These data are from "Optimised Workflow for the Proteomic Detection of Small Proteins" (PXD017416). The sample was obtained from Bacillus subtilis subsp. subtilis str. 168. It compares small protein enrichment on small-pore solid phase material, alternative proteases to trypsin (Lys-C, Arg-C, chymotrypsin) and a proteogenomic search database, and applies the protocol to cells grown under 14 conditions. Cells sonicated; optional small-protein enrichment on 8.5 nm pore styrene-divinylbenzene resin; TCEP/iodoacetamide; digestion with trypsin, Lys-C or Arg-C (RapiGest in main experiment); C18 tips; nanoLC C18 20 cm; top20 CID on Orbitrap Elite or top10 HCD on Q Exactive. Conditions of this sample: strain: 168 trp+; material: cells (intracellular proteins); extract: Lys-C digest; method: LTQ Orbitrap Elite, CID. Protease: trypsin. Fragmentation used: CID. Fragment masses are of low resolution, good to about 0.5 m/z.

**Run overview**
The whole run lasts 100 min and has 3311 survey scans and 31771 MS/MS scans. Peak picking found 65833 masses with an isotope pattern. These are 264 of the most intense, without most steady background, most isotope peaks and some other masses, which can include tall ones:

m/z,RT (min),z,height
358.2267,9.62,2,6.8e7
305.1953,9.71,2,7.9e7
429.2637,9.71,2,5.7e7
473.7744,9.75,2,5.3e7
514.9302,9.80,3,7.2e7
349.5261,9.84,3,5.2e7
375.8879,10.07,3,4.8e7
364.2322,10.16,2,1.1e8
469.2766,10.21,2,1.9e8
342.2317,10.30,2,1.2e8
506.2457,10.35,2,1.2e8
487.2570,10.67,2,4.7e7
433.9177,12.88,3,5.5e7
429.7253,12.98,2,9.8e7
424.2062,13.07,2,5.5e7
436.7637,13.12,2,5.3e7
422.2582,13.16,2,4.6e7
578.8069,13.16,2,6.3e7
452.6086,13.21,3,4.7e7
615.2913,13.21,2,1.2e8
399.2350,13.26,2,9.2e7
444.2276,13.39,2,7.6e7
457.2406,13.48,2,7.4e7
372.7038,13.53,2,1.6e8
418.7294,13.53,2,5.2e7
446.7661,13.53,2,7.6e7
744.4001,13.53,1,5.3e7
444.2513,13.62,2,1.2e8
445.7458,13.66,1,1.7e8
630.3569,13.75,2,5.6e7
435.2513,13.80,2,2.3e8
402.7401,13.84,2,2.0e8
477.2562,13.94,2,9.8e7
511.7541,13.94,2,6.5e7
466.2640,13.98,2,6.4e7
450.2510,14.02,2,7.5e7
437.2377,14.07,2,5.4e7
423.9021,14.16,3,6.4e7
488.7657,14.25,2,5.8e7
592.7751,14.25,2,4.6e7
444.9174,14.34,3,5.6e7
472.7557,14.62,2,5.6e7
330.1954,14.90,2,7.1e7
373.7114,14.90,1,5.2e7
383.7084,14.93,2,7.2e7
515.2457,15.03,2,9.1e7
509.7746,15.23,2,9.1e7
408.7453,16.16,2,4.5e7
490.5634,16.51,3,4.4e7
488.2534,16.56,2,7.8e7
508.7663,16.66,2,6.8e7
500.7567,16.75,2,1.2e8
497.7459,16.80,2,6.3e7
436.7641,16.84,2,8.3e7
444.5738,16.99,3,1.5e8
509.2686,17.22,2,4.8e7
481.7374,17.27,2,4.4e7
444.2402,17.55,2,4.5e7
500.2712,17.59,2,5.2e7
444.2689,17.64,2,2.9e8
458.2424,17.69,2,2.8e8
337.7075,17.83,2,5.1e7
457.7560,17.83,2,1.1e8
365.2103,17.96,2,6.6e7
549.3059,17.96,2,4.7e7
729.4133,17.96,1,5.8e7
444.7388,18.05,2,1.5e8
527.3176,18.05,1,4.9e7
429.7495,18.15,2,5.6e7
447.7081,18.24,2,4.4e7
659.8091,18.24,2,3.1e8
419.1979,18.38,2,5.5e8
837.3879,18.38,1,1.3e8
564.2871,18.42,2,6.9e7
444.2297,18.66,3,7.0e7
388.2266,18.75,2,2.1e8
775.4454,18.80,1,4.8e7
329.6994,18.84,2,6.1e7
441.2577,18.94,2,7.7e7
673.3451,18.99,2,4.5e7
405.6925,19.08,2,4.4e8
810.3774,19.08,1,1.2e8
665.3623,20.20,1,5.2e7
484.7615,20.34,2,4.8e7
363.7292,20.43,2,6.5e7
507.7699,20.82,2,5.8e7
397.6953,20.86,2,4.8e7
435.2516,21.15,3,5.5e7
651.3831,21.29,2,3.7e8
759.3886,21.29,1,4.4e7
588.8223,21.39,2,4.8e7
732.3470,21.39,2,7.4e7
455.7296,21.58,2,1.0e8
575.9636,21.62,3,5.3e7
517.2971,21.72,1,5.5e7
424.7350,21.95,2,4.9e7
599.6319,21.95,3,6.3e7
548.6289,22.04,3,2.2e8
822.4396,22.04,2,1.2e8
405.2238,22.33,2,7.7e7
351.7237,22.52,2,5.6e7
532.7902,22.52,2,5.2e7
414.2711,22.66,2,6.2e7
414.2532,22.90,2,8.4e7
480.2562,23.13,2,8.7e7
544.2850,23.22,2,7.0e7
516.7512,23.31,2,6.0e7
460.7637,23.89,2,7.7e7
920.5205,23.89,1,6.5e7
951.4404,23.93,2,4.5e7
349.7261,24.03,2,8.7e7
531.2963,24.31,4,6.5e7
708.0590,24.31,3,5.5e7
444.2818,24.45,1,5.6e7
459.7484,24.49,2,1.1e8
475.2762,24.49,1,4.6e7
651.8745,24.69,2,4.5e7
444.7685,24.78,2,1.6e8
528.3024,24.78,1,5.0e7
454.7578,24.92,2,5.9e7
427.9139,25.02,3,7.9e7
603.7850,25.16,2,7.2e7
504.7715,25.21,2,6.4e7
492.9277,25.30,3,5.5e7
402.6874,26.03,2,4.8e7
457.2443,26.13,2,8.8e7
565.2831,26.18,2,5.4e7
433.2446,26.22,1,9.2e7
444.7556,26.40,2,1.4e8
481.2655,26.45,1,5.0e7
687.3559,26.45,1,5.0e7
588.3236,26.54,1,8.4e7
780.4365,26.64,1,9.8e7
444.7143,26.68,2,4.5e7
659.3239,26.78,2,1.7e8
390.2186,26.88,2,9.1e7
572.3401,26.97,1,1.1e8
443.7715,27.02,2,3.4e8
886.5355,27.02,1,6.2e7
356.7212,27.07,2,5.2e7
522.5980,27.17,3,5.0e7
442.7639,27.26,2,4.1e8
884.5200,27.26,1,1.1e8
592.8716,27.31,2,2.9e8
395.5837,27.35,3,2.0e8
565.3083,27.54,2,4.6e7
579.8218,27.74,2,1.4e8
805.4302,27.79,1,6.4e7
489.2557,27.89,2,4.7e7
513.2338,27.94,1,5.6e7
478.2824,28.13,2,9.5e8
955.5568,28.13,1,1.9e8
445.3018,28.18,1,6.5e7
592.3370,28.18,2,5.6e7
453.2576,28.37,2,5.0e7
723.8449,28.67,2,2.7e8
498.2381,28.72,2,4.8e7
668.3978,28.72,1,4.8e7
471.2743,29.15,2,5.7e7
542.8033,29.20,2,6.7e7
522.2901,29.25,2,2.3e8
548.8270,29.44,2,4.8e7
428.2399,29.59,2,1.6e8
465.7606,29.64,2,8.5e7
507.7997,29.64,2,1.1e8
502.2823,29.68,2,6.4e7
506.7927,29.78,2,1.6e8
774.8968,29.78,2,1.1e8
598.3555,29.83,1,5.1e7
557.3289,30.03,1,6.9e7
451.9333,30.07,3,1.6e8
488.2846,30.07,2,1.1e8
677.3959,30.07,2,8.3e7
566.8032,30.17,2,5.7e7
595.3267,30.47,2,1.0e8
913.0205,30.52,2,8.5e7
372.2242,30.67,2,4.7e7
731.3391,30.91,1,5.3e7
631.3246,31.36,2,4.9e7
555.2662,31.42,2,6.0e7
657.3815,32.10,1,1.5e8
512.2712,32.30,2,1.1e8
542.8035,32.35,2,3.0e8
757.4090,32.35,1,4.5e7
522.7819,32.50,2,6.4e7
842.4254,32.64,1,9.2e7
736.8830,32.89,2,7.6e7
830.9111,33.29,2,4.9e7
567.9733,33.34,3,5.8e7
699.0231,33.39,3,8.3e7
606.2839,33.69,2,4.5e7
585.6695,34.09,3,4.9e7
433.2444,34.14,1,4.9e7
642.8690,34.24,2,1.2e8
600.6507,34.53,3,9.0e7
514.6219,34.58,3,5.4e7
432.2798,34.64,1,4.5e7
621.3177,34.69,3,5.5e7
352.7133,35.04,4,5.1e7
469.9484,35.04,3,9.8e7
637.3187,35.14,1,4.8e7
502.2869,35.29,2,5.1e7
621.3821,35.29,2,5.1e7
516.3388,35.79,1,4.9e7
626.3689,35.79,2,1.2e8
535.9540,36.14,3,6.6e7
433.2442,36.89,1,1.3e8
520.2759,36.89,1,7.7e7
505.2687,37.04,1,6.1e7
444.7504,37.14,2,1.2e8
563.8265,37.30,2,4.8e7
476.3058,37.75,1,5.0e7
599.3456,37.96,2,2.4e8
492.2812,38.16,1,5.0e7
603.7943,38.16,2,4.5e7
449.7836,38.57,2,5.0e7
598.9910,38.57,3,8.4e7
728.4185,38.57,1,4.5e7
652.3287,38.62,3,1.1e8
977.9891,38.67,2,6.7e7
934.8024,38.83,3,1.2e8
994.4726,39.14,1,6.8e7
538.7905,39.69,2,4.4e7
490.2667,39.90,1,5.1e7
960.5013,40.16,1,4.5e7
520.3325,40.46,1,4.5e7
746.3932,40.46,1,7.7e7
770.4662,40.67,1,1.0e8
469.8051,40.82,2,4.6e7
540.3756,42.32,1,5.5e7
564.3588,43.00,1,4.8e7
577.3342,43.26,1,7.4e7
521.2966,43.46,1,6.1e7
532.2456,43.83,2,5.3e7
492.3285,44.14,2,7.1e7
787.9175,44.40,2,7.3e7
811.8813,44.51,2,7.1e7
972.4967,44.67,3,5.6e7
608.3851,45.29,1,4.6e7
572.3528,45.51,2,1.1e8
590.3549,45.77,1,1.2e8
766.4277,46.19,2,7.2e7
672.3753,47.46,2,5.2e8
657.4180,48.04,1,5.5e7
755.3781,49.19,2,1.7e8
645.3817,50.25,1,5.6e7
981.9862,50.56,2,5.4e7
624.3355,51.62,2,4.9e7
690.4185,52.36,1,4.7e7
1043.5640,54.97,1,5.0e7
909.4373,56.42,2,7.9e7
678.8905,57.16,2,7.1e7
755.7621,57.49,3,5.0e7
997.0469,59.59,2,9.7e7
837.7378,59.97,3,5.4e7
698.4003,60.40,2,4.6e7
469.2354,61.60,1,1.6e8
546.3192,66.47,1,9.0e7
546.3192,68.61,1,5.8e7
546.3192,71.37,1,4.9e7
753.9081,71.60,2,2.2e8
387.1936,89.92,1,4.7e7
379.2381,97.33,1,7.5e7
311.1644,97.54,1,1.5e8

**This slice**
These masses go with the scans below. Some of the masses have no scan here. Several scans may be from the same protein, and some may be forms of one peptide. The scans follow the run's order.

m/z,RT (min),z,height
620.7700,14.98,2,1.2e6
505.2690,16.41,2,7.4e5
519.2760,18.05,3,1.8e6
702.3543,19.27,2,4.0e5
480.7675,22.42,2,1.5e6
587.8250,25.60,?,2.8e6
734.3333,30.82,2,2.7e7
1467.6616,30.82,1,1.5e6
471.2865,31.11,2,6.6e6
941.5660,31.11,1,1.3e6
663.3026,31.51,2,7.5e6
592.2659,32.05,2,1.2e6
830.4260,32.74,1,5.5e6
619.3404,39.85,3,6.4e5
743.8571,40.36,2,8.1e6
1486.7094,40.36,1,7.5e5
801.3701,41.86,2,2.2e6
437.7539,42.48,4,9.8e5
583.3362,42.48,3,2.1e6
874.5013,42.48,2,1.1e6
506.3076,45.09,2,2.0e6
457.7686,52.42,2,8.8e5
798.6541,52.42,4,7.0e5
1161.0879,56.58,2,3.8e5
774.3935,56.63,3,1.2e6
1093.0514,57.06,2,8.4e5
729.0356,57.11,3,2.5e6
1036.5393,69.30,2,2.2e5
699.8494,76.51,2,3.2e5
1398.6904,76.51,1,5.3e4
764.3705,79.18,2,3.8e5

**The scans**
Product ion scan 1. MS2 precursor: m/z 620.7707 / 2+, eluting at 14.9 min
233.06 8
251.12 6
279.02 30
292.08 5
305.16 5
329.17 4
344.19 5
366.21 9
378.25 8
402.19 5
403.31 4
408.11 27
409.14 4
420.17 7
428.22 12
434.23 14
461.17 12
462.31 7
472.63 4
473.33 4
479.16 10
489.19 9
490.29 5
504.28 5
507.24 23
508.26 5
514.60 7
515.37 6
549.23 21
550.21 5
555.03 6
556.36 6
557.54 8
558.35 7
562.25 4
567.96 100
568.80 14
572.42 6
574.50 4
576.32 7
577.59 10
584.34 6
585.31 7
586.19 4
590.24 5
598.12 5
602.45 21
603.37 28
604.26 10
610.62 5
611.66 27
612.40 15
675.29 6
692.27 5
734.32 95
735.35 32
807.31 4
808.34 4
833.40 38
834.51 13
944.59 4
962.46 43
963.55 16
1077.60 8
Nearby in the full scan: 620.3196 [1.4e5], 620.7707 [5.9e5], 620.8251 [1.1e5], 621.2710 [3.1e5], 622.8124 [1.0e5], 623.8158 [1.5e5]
Peaks accounted for: y3 +SAK 305.16 | y4 +E 434.23 | y5 +D 549.23 | y7 +NA 734.32 | y8 +V 833.40 | y9 +E 962.46 | y10 +D 1077.60 | b2 +YD 279.02 | b3 +E 408.11 | b4 +V 507.24 | b6 +NA 692.27 | b7 +D 807.31 | b4-H2O 489.19 | b6-NH3 675.29 | a2 251.12 | a4 479.16 | prec-H2O 2+ 611.66 | b3 isotope 409.14 | b4 isotope 508.26 | y5 isotope 550.21 | y7 isotope 735.35 | y8 isotope 834.51 | y9 isotope 963.55
Best candidate: YDEVNADESAK
Confidence: 0.99
Competing matches: none

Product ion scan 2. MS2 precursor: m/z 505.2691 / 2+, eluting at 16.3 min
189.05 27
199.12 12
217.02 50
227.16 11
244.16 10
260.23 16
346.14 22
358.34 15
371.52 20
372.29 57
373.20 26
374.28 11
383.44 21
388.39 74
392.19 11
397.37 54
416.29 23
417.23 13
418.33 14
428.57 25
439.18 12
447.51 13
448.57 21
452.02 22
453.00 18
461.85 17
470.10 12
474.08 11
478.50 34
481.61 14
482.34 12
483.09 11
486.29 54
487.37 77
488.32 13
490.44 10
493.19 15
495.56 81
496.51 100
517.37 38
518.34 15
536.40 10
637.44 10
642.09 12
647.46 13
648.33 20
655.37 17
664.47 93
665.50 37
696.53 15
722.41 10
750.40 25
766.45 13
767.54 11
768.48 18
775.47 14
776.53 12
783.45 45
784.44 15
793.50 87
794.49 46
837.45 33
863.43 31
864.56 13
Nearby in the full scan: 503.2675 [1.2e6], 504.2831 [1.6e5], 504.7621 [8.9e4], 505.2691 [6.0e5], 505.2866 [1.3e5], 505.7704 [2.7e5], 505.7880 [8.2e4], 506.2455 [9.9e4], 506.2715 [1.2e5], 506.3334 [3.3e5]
Peaks accounted for: y2 +LK 260.23 | y3 +R 416.29 | y4 +T 517.37 | y5 +F 664.47 | y6 +E 793.50 | y6 2+ 397.37 | y7 2+ +E 461.85 | b2 +SE 217.02 | b3 +E 346.14 | b4 +F 493.19 | b6 +TR 750.40 | b7 +L 863.43 | y6-H2O 775.47 | b2-H2O 199.12 | a2 189.05 | prec-H2O 2+ 496.51 | y4 isotope 518.34 | y5 isotope 665.50 | y6 isotope 794.49 | b7 isotope 864.56
Best candidate: SEEFTRLK
Confidence: 0.99
Competing matches: none

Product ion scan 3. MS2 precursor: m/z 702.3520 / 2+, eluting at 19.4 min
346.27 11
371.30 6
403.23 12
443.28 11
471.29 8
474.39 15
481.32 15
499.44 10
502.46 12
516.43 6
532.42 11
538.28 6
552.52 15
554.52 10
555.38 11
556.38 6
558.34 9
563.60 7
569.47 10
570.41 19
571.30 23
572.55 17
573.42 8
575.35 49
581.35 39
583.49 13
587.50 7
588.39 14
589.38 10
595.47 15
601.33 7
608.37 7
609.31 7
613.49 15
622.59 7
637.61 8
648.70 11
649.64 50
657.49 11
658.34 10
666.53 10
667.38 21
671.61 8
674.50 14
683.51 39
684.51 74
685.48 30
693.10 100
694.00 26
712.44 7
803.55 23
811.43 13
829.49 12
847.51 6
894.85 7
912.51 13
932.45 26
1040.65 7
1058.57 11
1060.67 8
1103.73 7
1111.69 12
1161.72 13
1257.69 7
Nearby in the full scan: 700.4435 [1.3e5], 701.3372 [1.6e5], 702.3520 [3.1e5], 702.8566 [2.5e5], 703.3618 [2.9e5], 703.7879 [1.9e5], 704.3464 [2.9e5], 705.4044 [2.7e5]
Peaks accounted for: y3 +AQK 346.27 | y4 +Q 474.39 | y5 +T 575.35 | y6 +V 674.50 | y7 +E 803.55 | y8 +E 932.45 | y9 +Q 1060.67 | y10 +T 1161.72 | y10 2+ 581.35 | b5 601.33 | b7 +EV 829.49 | b9 +TQ 1058.57 | y6-NH3 657.49 | b6-H2O 712.44 | b7-H2O 811.43 | b8-H2O 912.51 | b9-H2O 1040.65 | b10-H2O 1111.69 | prec-H2O 2+ 693.10
Best candidate: EITQEEVTQAQK
Confidence: 0.99
Competing matches: none

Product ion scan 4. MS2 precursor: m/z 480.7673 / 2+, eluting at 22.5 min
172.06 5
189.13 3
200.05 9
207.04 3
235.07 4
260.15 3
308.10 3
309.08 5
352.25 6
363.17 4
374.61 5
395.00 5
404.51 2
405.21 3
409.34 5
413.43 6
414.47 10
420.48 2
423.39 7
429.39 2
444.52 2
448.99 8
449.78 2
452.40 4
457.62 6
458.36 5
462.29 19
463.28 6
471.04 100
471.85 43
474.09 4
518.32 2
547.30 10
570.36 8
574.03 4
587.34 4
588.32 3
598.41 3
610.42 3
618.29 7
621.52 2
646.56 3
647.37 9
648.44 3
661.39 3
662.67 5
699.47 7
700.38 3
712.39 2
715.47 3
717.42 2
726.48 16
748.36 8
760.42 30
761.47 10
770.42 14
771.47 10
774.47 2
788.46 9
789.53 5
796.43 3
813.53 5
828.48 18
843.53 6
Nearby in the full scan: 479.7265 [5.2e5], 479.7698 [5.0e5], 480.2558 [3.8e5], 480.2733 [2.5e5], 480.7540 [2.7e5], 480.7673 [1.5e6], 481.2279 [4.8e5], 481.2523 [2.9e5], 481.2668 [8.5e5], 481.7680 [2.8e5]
Peaks accounted for: no ion series assigned
Best candidate: no reliable match

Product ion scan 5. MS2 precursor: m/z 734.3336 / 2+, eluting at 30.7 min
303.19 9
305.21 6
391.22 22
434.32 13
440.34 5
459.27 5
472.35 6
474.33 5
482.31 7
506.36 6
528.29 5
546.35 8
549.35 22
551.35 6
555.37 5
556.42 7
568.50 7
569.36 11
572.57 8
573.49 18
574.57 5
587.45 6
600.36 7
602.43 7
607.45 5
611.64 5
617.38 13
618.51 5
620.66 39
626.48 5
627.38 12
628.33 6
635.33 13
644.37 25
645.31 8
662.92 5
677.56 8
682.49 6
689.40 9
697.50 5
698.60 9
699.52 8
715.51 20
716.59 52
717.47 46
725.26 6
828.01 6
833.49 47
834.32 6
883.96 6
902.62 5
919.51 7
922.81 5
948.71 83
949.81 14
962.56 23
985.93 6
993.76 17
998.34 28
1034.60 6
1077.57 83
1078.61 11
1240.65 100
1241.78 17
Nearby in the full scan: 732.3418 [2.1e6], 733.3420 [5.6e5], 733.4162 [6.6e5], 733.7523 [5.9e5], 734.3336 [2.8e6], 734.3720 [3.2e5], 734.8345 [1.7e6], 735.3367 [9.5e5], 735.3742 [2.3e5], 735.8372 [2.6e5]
Relative to scan 1, the neutral mass is about 227.13 Da heavier. The peaks in common include that scan's y3, y4, y5, y8, y9 and y10. Shifted by that mass: scan 1's b2 to 506.36 (b4 here), b3 to 635.33 (b5 here), b6 to 919.51 (b8 here), b7 to 1034.60 (b9 here).
Peaks accounted for: y3 +SAK 305.21 | y4 +E 434.32 | y5 +D 549.35 | y8 +VNA 833.49 | y9 +E 962.56 | y10 +D 1077.57 | y11 +Y 1240.65 | y11 2+ 620.66 | y12 2+ +L 677.56 | b3 +NLY 391.22 | b4 +D 506.36 | b5 +E 635.33 | b8 +VNA 919.51 | b9 +D 1034.60 | y6-H2O 602.43 | b5-H2O 617.38 | a5 607.45 | b5-H2O isotope 618.51 | y8 isotope 834.32 | y10 isotope 1078.61 | y11 isotope 1241.78
Best candidate: NLYDEVNADESAK
Confidence: 0.99
Competing matches: none

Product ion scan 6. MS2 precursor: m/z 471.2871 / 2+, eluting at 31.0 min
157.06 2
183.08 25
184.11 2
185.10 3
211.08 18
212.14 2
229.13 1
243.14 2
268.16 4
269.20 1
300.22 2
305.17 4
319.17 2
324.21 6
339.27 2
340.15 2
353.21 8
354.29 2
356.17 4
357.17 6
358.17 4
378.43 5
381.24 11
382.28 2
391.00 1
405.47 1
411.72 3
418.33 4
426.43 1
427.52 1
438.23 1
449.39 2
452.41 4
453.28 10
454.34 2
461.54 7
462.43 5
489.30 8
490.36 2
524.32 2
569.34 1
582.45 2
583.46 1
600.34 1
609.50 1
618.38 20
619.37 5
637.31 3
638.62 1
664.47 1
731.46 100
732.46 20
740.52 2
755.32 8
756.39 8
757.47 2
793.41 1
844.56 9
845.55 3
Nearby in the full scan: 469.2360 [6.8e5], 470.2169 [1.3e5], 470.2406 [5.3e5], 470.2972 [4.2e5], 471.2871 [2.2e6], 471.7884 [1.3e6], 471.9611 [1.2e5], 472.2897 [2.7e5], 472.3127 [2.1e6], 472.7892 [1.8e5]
Peaks accounted for: y3 +SAK 305.17 | y4 +I 418.33 | y5 +A 489.30 | y6 +E 618.38 | y7 +L 731.46 | y8 +I 844.56 | b2 +PI 211.08 | b3 +L 324.21 | b4 +E 453.28 | b5 +A 524.32 | b6 +I 637.31 | y7-H2O 2+ 357.17 | a2 183.08 | b4 isotope 454.34 | y5 isotope 490.36 | y7 isotope 732.46 | y8 isotope 845.55
Best candidate: PILEAISAK
Confidence: 0.99
Competing matches: none

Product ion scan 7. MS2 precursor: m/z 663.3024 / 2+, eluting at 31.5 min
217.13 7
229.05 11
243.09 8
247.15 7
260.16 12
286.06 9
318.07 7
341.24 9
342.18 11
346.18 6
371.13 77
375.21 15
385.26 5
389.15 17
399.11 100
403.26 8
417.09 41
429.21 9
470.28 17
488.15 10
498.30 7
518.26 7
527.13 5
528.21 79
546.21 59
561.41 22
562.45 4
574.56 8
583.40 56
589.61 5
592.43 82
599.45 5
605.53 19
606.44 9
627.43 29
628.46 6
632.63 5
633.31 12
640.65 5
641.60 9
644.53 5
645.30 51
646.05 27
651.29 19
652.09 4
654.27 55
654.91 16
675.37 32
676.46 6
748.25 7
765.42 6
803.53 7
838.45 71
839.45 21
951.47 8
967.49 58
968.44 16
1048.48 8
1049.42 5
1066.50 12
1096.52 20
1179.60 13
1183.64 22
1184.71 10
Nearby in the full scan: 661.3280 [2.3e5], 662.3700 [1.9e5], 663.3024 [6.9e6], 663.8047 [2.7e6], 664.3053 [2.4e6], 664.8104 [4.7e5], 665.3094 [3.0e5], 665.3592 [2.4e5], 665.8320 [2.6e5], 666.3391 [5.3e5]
Peaks accounted for: y2 +LK 260.16 | y3 +D 375.21 | y4 +W 561.41 | y5 +N 675.37 | y6 +Y 838.45 | y7 +E 967.49 | y8 +E 1096.52 | y9 +S 1183.64 | y9 2+ 592.43 | b5 488.15 | b6 +Y 651.29 | b7 +N 765.42 | b8 +W 951.47 | b9 +D 1066.50 | b10 +L 1179.60 | y9-H2O 2+ 583.40 | b4-H2O 341.24 | b4-NH3 342.18 | b5-H2O 470.28 | b6-H2O 633.31 | b7-NH3 748.25 | b9-H2O 1048.48 | prec-H2O 2+ 654.27 | y4 isotope 562.45 | y5 isotope 676.46 | y6 isotope 839.45 | y7 isotope 968.44 | y9 isotope 1184.71
Best candidate: AASEEYNWDLK
Confidence: 0.99
Competing matches: none

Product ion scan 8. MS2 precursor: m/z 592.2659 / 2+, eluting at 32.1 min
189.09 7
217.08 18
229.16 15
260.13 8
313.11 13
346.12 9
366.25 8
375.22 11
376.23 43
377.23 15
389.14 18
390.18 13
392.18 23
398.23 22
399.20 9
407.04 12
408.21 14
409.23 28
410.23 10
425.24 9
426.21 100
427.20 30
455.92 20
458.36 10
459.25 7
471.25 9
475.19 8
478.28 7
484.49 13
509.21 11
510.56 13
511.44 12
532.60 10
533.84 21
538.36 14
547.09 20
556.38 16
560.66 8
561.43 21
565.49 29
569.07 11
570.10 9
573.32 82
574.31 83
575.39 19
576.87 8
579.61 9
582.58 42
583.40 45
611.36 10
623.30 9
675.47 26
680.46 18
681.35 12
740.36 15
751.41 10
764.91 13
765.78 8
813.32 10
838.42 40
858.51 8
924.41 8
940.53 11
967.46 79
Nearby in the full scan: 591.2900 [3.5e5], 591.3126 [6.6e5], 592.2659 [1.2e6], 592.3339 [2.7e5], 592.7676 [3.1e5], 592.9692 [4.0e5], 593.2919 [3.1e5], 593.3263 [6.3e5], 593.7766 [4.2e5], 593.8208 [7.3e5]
Compared with scan 7, this peptide measures about 142.07 Da lighter. Recurring here: scan 7's y2, y3, y4, y5, y6 and y7. Shifted by that mass: scan 7's b5 to 346.12 (b3 here), b6 to 509.21 (b4 here), b7 to 623.30 (b5 here), b9 to 924.41 (b7 here).
Peaks accounted for: y2 +LK 260.13 | y3 +D 375.22 | y4 +W 561.43 | y5 +N 675.47 | y6 +Y 838.42 | y7 +E 967.46 | b2 +SE 217.08 | b3 +E 346.12 | b4 +Y 509.21 | b5 +N 623.30 | b7 +WD 924.41 | y7-H2O 2+ 475.19 | a2 189.09 | prec-H2O 2+ 583.40
Best candidate: SEEYNWDLK
Confidence: 0.99
Competing matches: none

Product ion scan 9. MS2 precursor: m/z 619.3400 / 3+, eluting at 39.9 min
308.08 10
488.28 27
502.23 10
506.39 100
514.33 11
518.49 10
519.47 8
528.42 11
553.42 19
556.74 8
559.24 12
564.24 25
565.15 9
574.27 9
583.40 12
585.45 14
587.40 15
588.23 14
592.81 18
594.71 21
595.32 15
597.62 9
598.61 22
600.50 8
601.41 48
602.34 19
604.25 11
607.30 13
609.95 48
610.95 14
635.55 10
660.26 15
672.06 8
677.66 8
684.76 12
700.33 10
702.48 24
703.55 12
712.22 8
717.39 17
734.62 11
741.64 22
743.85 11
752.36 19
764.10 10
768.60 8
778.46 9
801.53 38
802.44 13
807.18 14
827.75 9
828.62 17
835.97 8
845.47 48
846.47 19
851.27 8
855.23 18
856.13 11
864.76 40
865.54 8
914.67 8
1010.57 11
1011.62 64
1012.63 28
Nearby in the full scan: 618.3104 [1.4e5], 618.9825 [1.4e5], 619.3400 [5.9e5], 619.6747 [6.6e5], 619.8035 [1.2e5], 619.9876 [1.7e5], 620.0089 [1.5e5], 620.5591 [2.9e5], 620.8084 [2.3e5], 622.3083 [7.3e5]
Peaks accounted for: y4 488.28 | y5 +V 587.40 | y6 +D 702.48 | y7 +V 801.53 | y8 +L 914.67 | y9 +P 1011.62 | y9 2+ 506.39 | y14 2+ 778.46 | y15 2+ +D[Carbamidomethyl] 864.76 | b4 559.24 | b5 +T 660.26 | b6 +G 717.39 | b7 +K 845.47 | b9 2+ +PL 528.42 | b11 2+ +VD 635.55 | b13 2+ +VI 741.64 | b6-NH3 700.33 | y6 isotope 703.55 | y7 isotope 802.44 | b7 isotope 846.47 | y9 isotope 1012.63
Best candidate: KD[Carbamidomethyl]EETGKPLVDVILDK
Confidence: 0.25
Competing matches: KDE[Carbamidomethyl]ETGKPLVDVILDK, probability 0.15; KDEE[Carbamidomethyl]TGKPLVDVILDK, probability 0.15; K[Carbamidomethyl]DEETGKPLVDVILDK, probability 0.10
These differ only in where the modification sits.

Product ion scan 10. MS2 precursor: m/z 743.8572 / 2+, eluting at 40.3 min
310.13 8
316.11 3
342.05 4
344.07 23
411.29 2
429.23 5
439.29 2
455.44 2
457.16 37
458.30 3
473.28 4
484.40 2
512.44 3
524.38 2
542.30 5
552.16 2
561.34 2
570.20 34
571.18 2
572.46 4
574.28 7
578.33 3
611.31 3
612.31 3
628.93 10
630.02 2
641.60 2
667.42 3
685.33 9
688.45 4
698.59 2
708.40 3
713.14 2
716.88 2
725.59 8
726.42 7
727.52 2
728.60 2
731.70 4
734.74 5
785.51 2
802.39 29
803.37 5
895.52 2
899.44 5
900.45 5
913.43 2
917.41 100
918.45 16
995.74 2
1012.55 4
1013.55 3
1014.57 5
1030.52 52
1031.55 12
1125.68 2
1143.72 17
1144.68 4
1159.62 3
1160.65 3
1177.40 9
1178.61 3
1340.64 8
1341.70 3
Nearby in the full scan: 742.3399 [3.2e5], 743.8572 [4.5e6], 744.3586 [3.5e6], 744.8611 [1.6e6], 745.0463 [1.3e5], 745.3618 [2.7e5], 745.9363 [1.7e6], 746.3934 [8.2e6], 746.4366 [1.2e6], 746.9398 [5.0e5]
Peaks accounted for: y2 +YK 310.13 | y3 +Y 473.28 | y4 +T 574.28 | y5 +N 688.45 | y7 +GG 802.39 | y8 +D 917.41 | y9 +I 1030.52 | y10 +L 1143.72 | y10 2+ 572.46 | y11 2+ +I 628.93 | b3 +DDI 344.07 | b4 +L 457.16 | b5 +I 570.20 | b6 +D 685.33 | b9 +GGN 913.43 | b10 +T 1014.57 | b11 +Y 1177.40 | b12 +Y 1340.64 | y8-H2O 899.44 | y8-NH3 900.45 | y9-H2O 1012.55 | b4-H2O 439.29 | b6-H2O 667.42 | b11-H2O 1159.62 | a3 316.11 | a4 429.23 | a5 542.30 | b4 isotope 458.30 | b5 isotope 571.18 | y7 isotope 803.37 | y8 isotope 918.45 | y9 isotope 1031.55 | y10 isotope 1144.68 | b12 isotope 1341.70
Best candidate: DDILIDGGNTYYK
Confidence: 0.99
Competing matches: none

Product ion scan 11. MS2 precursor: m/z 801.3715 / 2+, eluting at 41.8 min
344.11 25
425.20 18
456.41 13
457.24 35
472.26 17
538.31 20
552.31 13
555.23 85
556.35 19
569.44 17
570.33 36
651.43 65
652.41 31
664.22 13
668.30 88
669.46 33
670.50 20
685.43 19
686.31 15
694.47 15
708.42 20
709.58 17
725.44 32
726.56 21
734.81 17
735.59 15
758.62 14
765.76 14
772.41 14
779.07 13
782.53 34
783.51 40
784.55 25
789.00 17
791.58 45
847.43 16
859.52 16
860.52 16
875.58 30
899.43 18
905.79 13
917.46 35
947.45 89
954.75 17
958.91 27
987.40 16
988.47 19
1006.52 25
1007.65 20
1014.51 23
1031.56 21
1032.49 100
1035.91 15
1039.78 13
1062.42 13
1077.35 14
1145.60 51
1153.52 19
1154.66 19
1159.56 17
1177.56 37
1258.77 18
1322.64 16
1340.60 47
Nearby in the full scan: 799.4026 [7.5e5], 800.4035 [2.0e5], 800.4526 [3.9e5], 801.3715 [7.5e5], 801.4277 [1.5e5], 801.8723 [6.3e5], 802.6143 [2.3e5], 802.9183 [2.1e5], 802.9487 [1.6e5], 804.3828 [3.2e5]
Relative to scan 10, this peptide measures about 115.03 Da heavier. Shared peaks include scan 10's b3, b4, b5, b6, b10, b11 and b12. Moved by the same mass: scan 10's y2 to 425.20 (y3 here), y7 to 917.46 (y8 here), y8 to 1032.49 (y9 here), y9 to 1145.60 (y10 here).
Peaks accounted for: y3 +YKD 425.20 | y8 917.46 | y9 +D 1032.49 | y10 +I 1145.60 | b3 +DDI 344.11 | b4 +L 457.24 | b5 +I 570.33 | b6 +D 685.43 | b10 1014.51 | b11 +Y 1177.56 | b12 +Y 1340.60 | y8-H2O 899.43 | b5-H2O 552.31 | b11-H2O 1159.56 | b12-H2O 1322.64
Best candidate: DDILIDGGNTYYKD
Confidence: 0.99
Competing matches: none

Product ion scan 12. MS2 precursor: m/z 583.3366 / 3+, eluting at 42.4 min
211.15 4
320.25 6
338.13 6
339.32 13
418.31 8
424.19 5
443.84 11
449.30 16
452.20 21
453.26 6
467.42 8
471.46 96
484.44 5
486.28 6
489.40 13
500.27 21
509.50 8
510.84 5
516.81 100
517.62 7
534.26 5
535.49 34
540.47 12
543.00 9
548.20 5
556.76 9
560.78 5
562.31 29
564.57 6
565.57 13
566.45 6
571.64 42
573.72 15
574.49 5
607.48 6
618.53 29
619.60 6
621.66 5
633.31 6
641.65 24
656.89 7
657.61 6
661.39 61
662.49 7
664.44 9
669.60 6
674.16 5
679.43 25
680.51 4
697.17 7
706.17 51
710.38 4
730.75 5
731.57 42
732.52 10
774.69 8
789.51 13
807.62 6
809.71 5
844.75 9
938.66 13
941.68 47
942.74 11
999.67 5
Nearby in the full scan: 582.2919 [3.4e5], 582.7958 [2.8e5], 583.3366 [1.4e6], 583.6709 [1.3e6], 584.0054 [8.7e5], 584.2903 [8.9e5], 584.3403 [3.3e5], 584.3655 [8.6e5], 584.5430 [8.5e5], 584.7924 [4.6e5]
Against scan 6, this peptide measures about 806.43 Da heavier. Shared peaks include scan 6's y4, y5, y6, y7 and y8.
Peaks accounted for: y4 418.31 | y5 +A 489.40 | y6 +E 618.53 | y7 +L 731.57 | y8 +I 844.75 | y9 +P 941.68 | y9 2+ 471.46 | y10 2+ +K 535.49 | y12 2+ +LV 641.65 | y13 2+ +E 706.17 | y14 2+ +H 774.69 | y14 3+ 516.81 | y15 3+ +A 540.47 | b4 467.42 | b6 +LV 679.43 | b7 +K 807.62 | b9 2+ +PI 509.50 | b3-H2O 320.25 | b4-H2O 449.30 | b5-H2O 562.31 | b6-H2O 661.39 | b7-H2O 789.51 | b8-H2O 2+ 443.84 | b9-H2O 999.67 | y6 isotope 619.60 | b6-H2O isotope 662.49 | b6 isotope 680.51 | y7 isotope 732.52 | y9 isotope 942.74
Best candidate: EAHELVKPILEAISAK
Confidence: 0.99
Competing matches: none

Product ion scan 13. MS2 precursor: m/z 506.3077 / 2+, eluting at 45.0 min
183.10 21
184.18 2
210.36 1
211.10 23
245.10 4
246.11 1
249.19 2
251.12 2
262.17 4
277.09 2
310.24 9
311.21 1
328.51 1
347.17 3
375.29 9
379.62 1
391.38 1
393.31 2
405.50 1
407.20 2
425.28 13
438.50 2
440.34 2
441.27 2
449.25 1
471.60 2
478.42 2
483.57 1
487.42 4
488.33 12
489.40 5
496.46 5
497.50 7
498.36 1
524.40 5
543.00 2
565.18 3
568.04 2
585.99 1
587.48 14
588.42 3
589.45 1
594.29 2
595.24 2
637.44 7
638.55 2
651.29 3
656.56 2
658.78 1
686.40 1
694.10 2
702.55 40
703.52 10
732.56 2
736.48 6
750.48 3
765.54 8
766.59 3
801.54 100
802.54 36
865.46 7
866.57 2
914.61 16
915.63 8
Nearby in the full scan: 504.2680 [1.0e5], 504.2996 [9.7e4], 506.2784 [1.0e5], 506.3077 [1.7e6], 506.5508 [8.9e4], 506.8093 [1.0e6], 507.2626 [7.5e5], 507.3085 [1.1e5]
Peaks accounted for: y2 +DK 262.17 | y3 +L 375.29 | y4 +I 488.33 | y5 +V 587.48 | y6 +D 702.55 | y7 +V 801.54 | y8 +L 914.61 | b2 +PL 211.10 | b3 +V 310.24 | b4 +D 425.28 | b5 +V 524.40 | b6 +I 637.44 | b7 +L 750.48 | b8 +D 865.46 | y2-NH3 245.10 | b4-H2O 407.20 | b7-H2O 732.56 | a2 183.10 | prec-H2O 2+ 497.50 | y4 isotope 489.40 | y5 isotope 588.42 | b6 isotope 638.55 | y6 isotope 703.52 | y7 isotope 802.54 | b8 isotope 866.57 | y8 isotope 915.63
Best candidate: PLVDVILDK
Confidence: 0.99
Competing matches: none

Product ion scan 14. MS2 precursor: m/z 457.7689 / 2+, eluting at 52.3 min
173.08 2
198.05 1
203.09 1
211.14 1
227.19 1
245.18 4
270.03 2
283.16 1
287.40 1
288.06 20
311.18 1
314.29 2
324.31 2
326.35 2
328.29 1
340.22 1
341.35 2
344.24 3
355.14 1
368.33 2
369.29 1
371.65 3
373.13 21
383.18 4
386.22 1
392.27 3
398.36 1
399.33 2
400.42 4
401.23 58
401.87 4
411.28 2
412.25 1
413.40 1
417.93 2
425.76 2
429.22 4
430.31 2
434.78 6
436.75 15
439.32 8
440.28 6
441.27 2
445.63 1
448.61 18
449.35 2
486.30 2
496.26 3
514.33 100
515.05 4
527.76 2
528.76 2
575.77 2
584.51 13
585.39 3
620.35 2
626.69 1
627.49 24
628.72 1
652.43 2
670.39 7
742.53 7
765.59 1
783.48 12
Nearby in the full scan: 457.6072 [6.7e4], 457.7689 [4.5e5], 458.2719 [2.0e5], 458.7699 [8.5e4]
Peaks accounted for: y2 +LL 245.18 | y5 +IIR 627.49 | y6 +D 742.53 | y7 2+ +G 400.42 | b2 +DG 173.08 | b3 +D 288.06 | b6 +IIR 670.39 | b7 +L 783.48 | b3-H2O 270.03 | b4-H2O 383.18 | b5-H2O 496.26 | a4 373.13 | b4 or y3 401.23 | y4 or b5 514.33 | prec-H2O 2+ 448.61
Best candidate: DGDIIRLL
Confidence: 0.99
Competing matches: none

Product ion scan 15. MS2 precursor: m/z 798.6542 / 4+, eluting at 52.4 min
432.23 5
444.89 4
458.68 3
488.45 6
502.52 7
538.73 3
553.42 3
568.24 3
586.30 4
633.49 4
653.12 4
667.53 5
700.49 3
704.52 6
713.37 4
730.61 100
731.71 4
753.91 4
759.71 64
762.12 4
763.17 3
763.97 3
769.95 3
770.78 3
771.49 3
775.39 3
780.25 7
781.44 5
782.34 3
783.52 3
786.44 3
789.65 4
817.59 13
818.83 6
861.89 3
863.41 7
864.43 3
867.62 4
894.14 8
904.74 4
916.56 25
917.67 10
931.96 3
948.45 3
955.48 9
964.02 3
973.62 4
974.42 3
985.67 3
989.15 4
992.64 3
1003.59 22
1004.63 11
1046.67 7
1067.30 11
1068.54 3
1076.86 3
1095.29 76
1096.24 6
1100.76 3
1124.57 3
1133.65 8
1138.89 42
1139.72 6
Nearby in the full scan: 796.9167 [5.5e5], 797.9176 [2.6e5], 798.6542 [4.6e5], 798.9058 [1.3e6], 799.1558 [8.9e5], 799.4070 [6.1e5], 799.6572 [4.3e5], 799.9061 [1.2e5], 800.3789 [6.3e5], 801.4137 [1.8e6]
Peaks accounted for: y8 863.41 | y20 2+ 1095.29 | y20 3+ 730.61 | y21 2+ +S 1138.89 | y21 3+ 759.71 | b6 817.59 | b7 +V 916.56 | b8 +S 1003.59 | b4-NH3 586.30 | y8 isotope 864.43 | b7 isotope 917.67 | b8 isotope 1004.63
Best candidate: FRWITLVSPDDQDGTELLLEPNEHPAAK
Confidence: 0.99
Competing matches: none

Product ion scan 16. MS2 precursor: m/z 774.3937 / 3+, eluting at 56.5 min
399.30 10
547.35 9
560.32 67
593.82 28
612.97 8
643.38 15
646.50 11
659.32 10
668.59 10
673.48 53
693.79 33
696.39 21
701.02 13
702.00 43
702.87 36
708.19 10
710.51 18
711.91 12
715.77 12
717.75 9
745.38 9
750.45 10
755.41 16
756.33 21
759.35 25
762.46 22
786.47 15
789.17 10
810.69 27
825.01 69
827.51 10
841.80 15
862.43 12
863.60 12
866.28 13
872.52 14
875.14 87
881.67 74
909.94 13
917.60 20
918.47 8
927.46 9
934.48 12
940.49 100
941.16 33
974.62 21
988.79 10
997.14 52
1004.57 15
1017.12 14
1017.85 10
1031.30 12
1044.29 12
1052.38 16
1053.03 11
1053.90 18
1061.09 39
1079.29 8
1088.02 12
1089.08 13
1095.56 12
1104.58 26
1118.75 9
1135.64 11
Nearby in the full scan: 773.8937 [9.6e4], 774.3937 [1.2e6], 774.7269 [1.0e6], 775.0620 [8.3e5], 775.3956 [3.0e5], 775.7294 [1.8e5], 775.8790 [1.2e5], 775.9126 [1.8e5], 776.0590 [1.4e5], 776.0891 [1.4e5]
Peaks accounted for: y5 560.32 | y6 +I 673.48 | y7 +L 786.47 | y8 +M 917.60 | y9 +S 1004.57 | y10 +M 1135.64 | y11 2+ +R 646.50 | y12 2+ +Q 710.51 | y14 2+ +AE 810.69 | y15 2+ +E 875.14 | y16 2+ +M 940.49 | y17 2+ +L 997.14 | y18 2+ +Q 1061.09 | y19 2+ +S 1104.58 | b10 2+ 593.82 | b14 2+ 825.01 | b15 2+ +I 881.67 | b16 2+ +G 909.94 | b17 2+ +E 974.62 | b18 2+ +L 1031.30 | b19 2+ +N 1088.02 | b7-H2O 755.41 | y8 isotope 918.47
Best candidate: ISQLMEAEQRMSMLIGELNK
Confidence: 0.99
Competing matches: none

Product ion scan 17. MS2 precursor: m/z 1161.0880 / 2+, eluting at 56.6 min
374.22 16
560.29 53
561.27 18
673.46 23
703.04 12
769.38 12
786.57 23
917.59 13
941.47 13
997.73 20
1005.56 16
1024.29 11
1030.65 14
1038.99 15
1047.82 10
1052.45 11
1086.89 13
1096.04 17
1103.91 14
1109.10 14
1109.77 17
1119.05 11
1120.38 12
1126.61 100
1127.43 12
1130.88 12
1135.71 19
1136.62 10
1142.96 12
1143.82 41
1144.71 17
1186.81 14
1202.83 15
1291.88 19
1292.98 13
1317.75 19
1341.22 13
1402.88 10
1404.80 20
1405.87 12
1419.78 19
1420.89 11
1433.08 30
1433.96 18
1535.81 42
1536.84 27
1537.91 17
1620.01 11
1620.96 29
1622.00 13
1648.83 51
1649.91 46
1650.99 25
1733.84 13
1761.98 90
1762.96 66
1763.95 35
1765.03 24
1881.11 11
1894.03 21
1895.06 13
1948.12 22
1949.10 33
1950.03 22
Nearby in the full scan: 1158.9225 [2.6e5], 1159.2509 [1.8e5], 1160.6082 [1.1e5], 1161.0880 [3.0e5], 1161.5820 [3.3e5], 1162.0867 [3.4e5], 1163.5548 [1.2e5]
Same neutral mass as scan 16, in a different charge state and at about the same time. The peaks in common include that scan's y5, y6, y7, y8 and y10.
Peaks accounted for: y3 +LNK 374.22 | y5 +GE 560.29 | y6 +I 673.46 | y7 +L 786.57 | y8 +M 917.59 | y10 +MS 1135.71 | y11 +R 1291.88 | y12 +Q 1419.78 | y14 +AE 1620.01 | b9 1030.65 | b10 +R 1186.81 | b11 +M 1317.75 | b12 +S 1404.80 | b12 2+ 703.04 | b13 +M 1535.81 | b14 +L 1648.83 | b15 +I 1761.98 | b17 +GE 1948.12 | y12-NH3 1402.88 | y5 isotope 561.27 | y10 isotope 1136.62 | y11 isotope 1292.98 | b12 isotope 1405.87 | y12 isotope 1420.89 | b13 isotope 1536.84 | b14 isotope 1649.91 | b15 isotope 1762.96
Best candidate: ISQLMEAEQRMSMLIGELNK
Confidence: 0.99
Competing matches: none

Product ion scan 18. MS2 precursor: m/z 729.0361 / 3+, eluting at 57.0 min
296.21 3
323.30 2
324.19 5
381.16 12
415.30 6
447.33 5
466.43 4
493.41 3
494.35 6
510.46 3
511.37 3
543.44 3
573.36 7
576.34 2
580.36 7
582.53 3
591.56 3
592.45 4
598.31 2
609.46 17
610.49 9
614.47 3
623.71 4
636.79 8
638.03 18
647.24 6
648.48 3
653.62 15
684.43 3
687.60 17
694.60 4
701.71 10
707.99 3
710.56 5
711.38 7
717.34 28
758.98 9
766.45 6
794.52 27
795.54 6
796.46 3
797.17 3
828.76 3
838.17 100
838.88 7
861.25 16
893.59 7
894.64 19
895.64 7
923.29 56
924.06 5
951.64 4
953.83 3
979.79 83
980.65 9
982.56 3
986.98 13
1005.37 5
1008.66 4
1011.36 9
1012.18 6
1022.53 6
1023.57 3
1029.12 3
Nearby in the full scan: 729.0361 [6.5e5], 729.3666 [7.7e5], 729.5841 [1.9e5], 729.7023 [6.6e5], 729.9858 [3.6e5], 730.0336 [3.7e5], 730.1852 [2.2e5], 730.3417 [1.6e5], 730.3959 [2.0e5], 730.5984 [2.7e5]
Peaks accounted for: y4 576.34 | y7 +VFA 893.59 | y8 +E 1022.53 | y10 2+ +LH 636.79 | y11 2+ +E 701.71 | y12 2+ +D 758.98 | y14 2+ +SA 838.17 | y15 2+ +L 894.64 | y16 2+ +G 923.29 | y17 2+ +L 979.79 | y17 3+ 653.62 | y18 2+ +V 1029.12 | b5 511.37 | b6 +S 598.31 | b4-NH3 381.16 | b8-H2O 766.45 | b12-H2O 2+ 638.03 | b13-H2O 2+ 687.60 | y6 or y13 2+ 794.52 | b18-H2O 2+ or b18-NH3 2+ 1011.36 | y8 isotope 1023.57
Best candidate: QVLGLSADELHEVFAEWNK
Confidence: 0.99
Competing matches: none

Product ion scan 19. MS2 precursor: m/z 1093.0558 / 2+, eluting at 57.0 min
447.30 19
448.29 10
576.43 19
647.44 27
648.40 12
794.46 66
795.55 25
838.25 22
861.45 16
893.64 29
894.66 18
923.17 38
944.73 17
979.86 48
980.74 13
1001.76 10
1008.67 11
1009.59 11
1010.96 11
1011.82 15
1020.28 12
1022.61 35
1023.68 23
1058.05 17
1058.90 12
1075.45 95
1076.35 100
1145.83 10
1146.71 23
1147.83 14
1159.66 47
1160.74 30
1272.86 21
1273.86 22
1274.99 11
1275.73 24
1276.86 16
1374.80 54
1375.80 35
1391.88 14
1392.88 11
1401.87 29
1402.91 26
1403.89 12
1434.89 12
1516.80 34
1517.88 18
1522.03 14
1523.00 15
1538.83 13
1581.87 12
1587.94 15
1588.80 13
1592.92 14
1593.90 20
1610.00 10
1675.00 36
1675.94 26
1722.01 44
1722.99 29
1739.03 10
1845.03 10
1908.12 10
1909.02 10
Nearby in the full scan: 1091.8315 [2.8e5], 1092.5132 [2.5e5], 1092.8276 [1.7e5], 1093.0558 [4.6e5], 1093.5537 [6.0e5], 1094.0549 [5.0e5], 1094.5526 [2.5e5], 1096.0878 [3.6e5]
Same neutral mass as scan 18, at another charge and at about the same time. The peaks in common include that scan's y4, y7, y8, y14 2+, y16 2+ and y17 2+.
Peaks accounted for: y3 +WNK 447.30 | y4 +E 576.43 | y5 +A 647.44 | y6 +F 794.46 | y7 +V 893.64 | y8 +E 1022.61 | y9 +H 1159.66 | y10 +L 1272.86 | y11 +E 1401.87 | y12 +D 1516.80 | y13 +A 1587.94 | y14 +S 1675.00 | y14 2+ 838.25 | y16 +GL 1845.03 | y16 2+ 923.17 | y17 2+ +L 979.86 | b13 1391.88 | b14 +F 1538.83 | b15 +A 1610.00 | b16 +E 1739.03 | b10-H2O 1008.67 | b11-NH3 1146.71 | b12-NH3 1275.73 | b13-NH3 1374.80 | b15-NH3 1592.92 | b17-NH3 1908.12 | b18 2+ or y18-H2O 2+ 1020.28 | y5 isotope 648.40 | y6 isotope 795.55 | y8 isotope 1023.68 | b11-NH3 isotope 1147.83 | y9 isotope 1160.74 | b12-NH3 isotope 1276.86 | b13-NH3 isotope 1375.80 | b13 isotope 1392.88 | y11 isotope 1402.91 | y12 isotope 1517.88 | y13 isotope 1588.80 | y14 isotope 1675.94 | b17-NH3 isotope 1909.02
Best candidate: QVLGLSADELHEVFAEWNK
Confidence: 0.90
Competing matches: none

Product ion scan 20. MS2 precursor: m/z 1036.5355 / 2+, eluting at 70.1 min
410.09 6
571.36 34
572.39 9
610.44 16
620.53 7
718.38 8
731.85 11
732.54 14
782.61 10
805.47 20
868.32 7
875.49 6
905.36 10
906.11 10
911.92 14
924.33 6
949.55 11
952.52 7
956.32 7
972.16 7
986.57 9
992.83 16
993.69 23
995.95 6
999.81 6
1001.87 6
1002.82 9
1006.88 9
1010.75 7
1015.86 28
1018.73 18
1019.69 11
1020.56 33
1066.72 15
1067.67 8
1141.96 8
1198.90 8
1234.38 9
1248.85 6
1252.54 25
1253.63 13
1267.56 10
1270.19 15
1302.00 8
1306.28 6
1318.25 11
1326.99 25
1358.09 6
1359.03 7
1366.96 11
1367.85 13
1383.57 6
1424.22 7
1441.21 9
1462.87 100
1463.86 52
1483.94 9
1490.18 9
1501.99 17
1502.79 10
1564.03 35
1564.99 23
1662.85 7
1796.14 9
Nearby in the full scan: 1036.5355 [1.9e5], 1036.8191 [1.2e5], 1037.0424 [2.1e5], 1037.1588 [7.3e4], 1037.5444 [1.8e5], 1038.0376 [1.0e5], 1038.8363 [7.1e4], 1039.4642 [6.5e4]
Peaks accounted for: y5 571.36 | y6 +F 718.38 | y7 +S 805.47 | y8 +F 952.52 | y9 +N 1066.72 | y10 +W 1252.54 | y12 +PL 1462.87 | y12 2+ 731.85 | y13 +T 1564.03 | y13 2+ 782.61 | y14 +V 1662.85 | b3 +YVF 410.09 | b5 +VT 610.44 | b8 +PLW 1006.88 | b10 +NF 1267.56 | b12 +SF 1501.99 | b12-H2O 1483.94 | y5 isotope 572.39 | y9 isotope 1067.67 | y10 isotope 1253.63 | y12 isotope 1463.86 | b12 isotope 1502.79 | y13 isotope 1564.99
Best candidate: YVFVTPLWNFSFPPVMK
Confidence: 0.99
Competing matches: none

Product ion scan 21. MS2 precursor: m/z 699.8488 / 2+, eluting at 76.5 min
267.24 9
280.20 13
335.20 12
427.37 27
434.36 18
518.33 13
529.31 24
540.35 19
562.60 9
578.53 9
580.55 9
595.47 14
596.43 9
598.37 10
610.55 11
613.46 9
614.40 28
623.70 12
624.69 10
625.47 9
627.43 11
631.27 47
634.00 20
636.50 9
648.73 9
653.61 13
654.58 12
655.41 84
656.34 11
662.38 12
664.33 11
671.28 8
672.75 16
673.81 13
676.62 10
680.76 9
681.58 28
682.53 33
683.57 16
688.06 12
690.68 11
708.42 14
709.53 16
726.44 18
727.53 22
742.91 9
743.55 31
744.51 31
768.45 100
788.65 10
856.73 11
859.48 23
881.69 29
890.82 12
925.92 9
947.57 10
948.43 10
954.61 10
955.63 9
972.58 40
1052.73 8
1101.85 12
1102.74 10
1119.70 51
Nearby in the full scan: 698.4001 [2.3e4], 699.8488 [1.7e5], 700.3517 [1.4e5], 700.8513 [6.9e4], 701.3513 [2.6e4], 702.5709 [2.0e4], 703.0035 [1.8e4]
Peaks accounted for: y3 +FGG 280.20 | y4 +F 427.37 | y5 +L 540.35 | y6 +D 655.41 | y7 +L 768.45 | y8 +I 881.69 | y10 +GN 1052.73 | b6 518.33 | b7 +I 631.27 | b9 +LD 859.48 | b10 +L 972.58 | b11 +F 1119.70 | b7-H2O 613.46 | b7-NH3 614.40 | b8-H2O 726.44 | b10-H2O 954.61 | y6 isotope 656.34
Best candidate: SSTAGNILDLFFGG
Confidence: 0.99
Competing matches: none

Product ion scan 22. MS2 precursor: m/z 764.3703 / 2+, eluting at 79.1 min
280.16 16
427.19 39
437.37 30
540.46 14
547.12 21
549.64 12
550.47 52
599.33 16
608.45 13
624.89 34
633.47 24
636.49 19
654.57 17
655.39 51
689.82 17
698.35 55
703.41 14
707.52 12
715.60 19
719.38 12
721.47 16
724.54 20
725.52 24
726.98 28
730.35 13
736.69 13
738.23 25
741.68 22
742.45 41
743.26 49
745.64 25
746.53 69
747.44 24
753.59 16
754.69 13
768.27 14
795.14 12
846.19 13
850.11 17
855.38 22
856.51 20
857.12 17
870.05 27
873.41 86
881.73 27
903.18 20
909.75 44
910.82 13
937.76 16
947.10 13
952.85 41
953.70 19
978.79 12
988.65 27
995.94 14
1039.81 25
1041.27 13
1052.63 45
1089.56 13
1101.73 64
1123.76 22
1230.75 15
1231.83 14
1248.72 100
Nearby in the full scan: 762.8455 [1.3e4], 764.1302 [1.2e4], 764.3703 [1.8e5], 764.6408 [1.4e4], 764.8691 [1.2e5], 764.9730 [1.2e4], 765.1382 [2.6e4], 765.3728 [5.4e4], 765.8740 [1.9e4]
Compared with scan 21, this peptide measures about 129.04 Da heavier. The peaks in common include scan 21's y3, y4, y5, y6, y8 and y10. Moved by the same mass: scan 21's b9 to 988.65 (b10 here), b10 to 1101.73 (b11 here), b11 to 1248.72 (b12 here).
Peaks accounted for: y3 +FGG 280.16 | y4 +F 427.19 | y5 +L 540.46 | y6 +D 655.39 | y8 +IL 881.73 | y10 +GN 1052.63 | y11 +A 1123.76 | b9 873.41 | b10 +D 988.65 | b11 +L 1101.73 | b12 +F 1248.72 | b8-H2O 742.45 | b9-H2O 855.38 | b12-H2O 1230.75 | b12-H2O isotope 1231.83
Best candidate: ESSTAGNILDLFFGG
Confidence: 0.99
Competing matches: none

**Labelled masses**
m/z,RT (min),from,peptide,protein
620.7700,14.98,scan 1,YDEVNADESAK,yheA
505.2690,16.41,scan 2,SEEFTRLK,yheA
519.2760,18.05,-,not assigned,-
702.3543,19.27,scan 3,EITQEEVTQAQK,yheA
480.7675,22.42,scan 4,not assigned,-
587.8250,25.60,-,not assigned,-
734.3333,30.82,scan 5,NLYDEVNADESAK,yheA
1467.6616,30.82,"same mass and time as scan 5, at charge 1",NLYDEVNADESAK,yheA
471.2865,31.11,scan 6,PILEAISAK,gndA
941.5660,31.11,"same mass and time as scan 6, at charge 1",PILEAISAK,gndA
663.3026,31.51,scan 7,AASEEYNWDLK,gndA
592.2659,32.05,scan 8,SEEYNWDLK,gndA
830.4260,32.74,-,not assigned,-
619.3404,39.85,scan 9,KD[Carbamidomethyl]EETGKPLVDVILDK (only a guess),"gndA, if the peptide is right"
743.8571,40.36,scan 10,DDILIDGGNTYYK,gndA
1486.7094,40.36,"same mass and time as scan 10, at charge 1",DDILIDGGNTYYK,gndA
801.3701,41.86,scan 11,DDILIDGGNTYYKD,gndA
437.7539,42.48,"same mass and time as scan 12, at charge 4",EAHELVKPILEAISAK,gndA
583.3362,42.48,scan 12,EAHELVKPILEAISAK,gndA
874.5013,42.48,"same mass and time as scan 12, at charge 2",EAHELVKPILEAISAK,gndA
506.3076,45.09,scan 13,PLVDVILDK,gndA
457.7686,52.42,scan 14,DGDIIRLL,obg
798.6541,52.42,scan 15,FRWITLVSPDDQDGTELLLEPNEHPAAK,yurT
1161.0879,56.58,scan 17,ISQLMEAEQRMSMLIGELNK,yheA
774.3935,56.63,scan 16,ISQLMEAEQRMSMLIGELNK,yheA
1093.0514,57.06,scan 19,QVLGLSADELHEVFAEWNK,gndA
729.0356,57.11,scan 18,QVLGLSADELHEVFAEWNK,gndA
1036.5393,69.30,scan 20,YVFVTPLWNFSFPPVMK,azoR2
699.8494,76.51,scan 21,SSTAGNILDLFFGG,ypzJ
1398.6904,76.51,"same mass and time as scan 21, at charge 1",SSTAGNILDLFFGG,ypzJ
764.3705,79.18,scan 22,ESSTAGNILDLFFGG,ypzJ

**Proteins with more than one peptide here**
- Scans 1, 2, 3, 5, 16 and 17: 5 peptides of UPF0342 protein YheA (yheA, O07542). These scans cover residues 19-39, 61-72 and 83-102 of its 117 residues.
- Scans 6, 7, 8, 10, 11, 12, 13, 18 and 19: 8 peptides of 6-phosphogluconate dehydrogenase, NADP(+)-dependent, decarboxylating (gndA, P80859). These scans cover residues 94-107, 147-162, 205-223, 248-256 and 343-353 of its 469 residues. Scan 9 may belong here too.
- Scans 21 and 22: 2 peptides of Uncharacterized protein YpzJ (ypzJ, C0H447). These scans cover residues 54-68 of its 68 residues.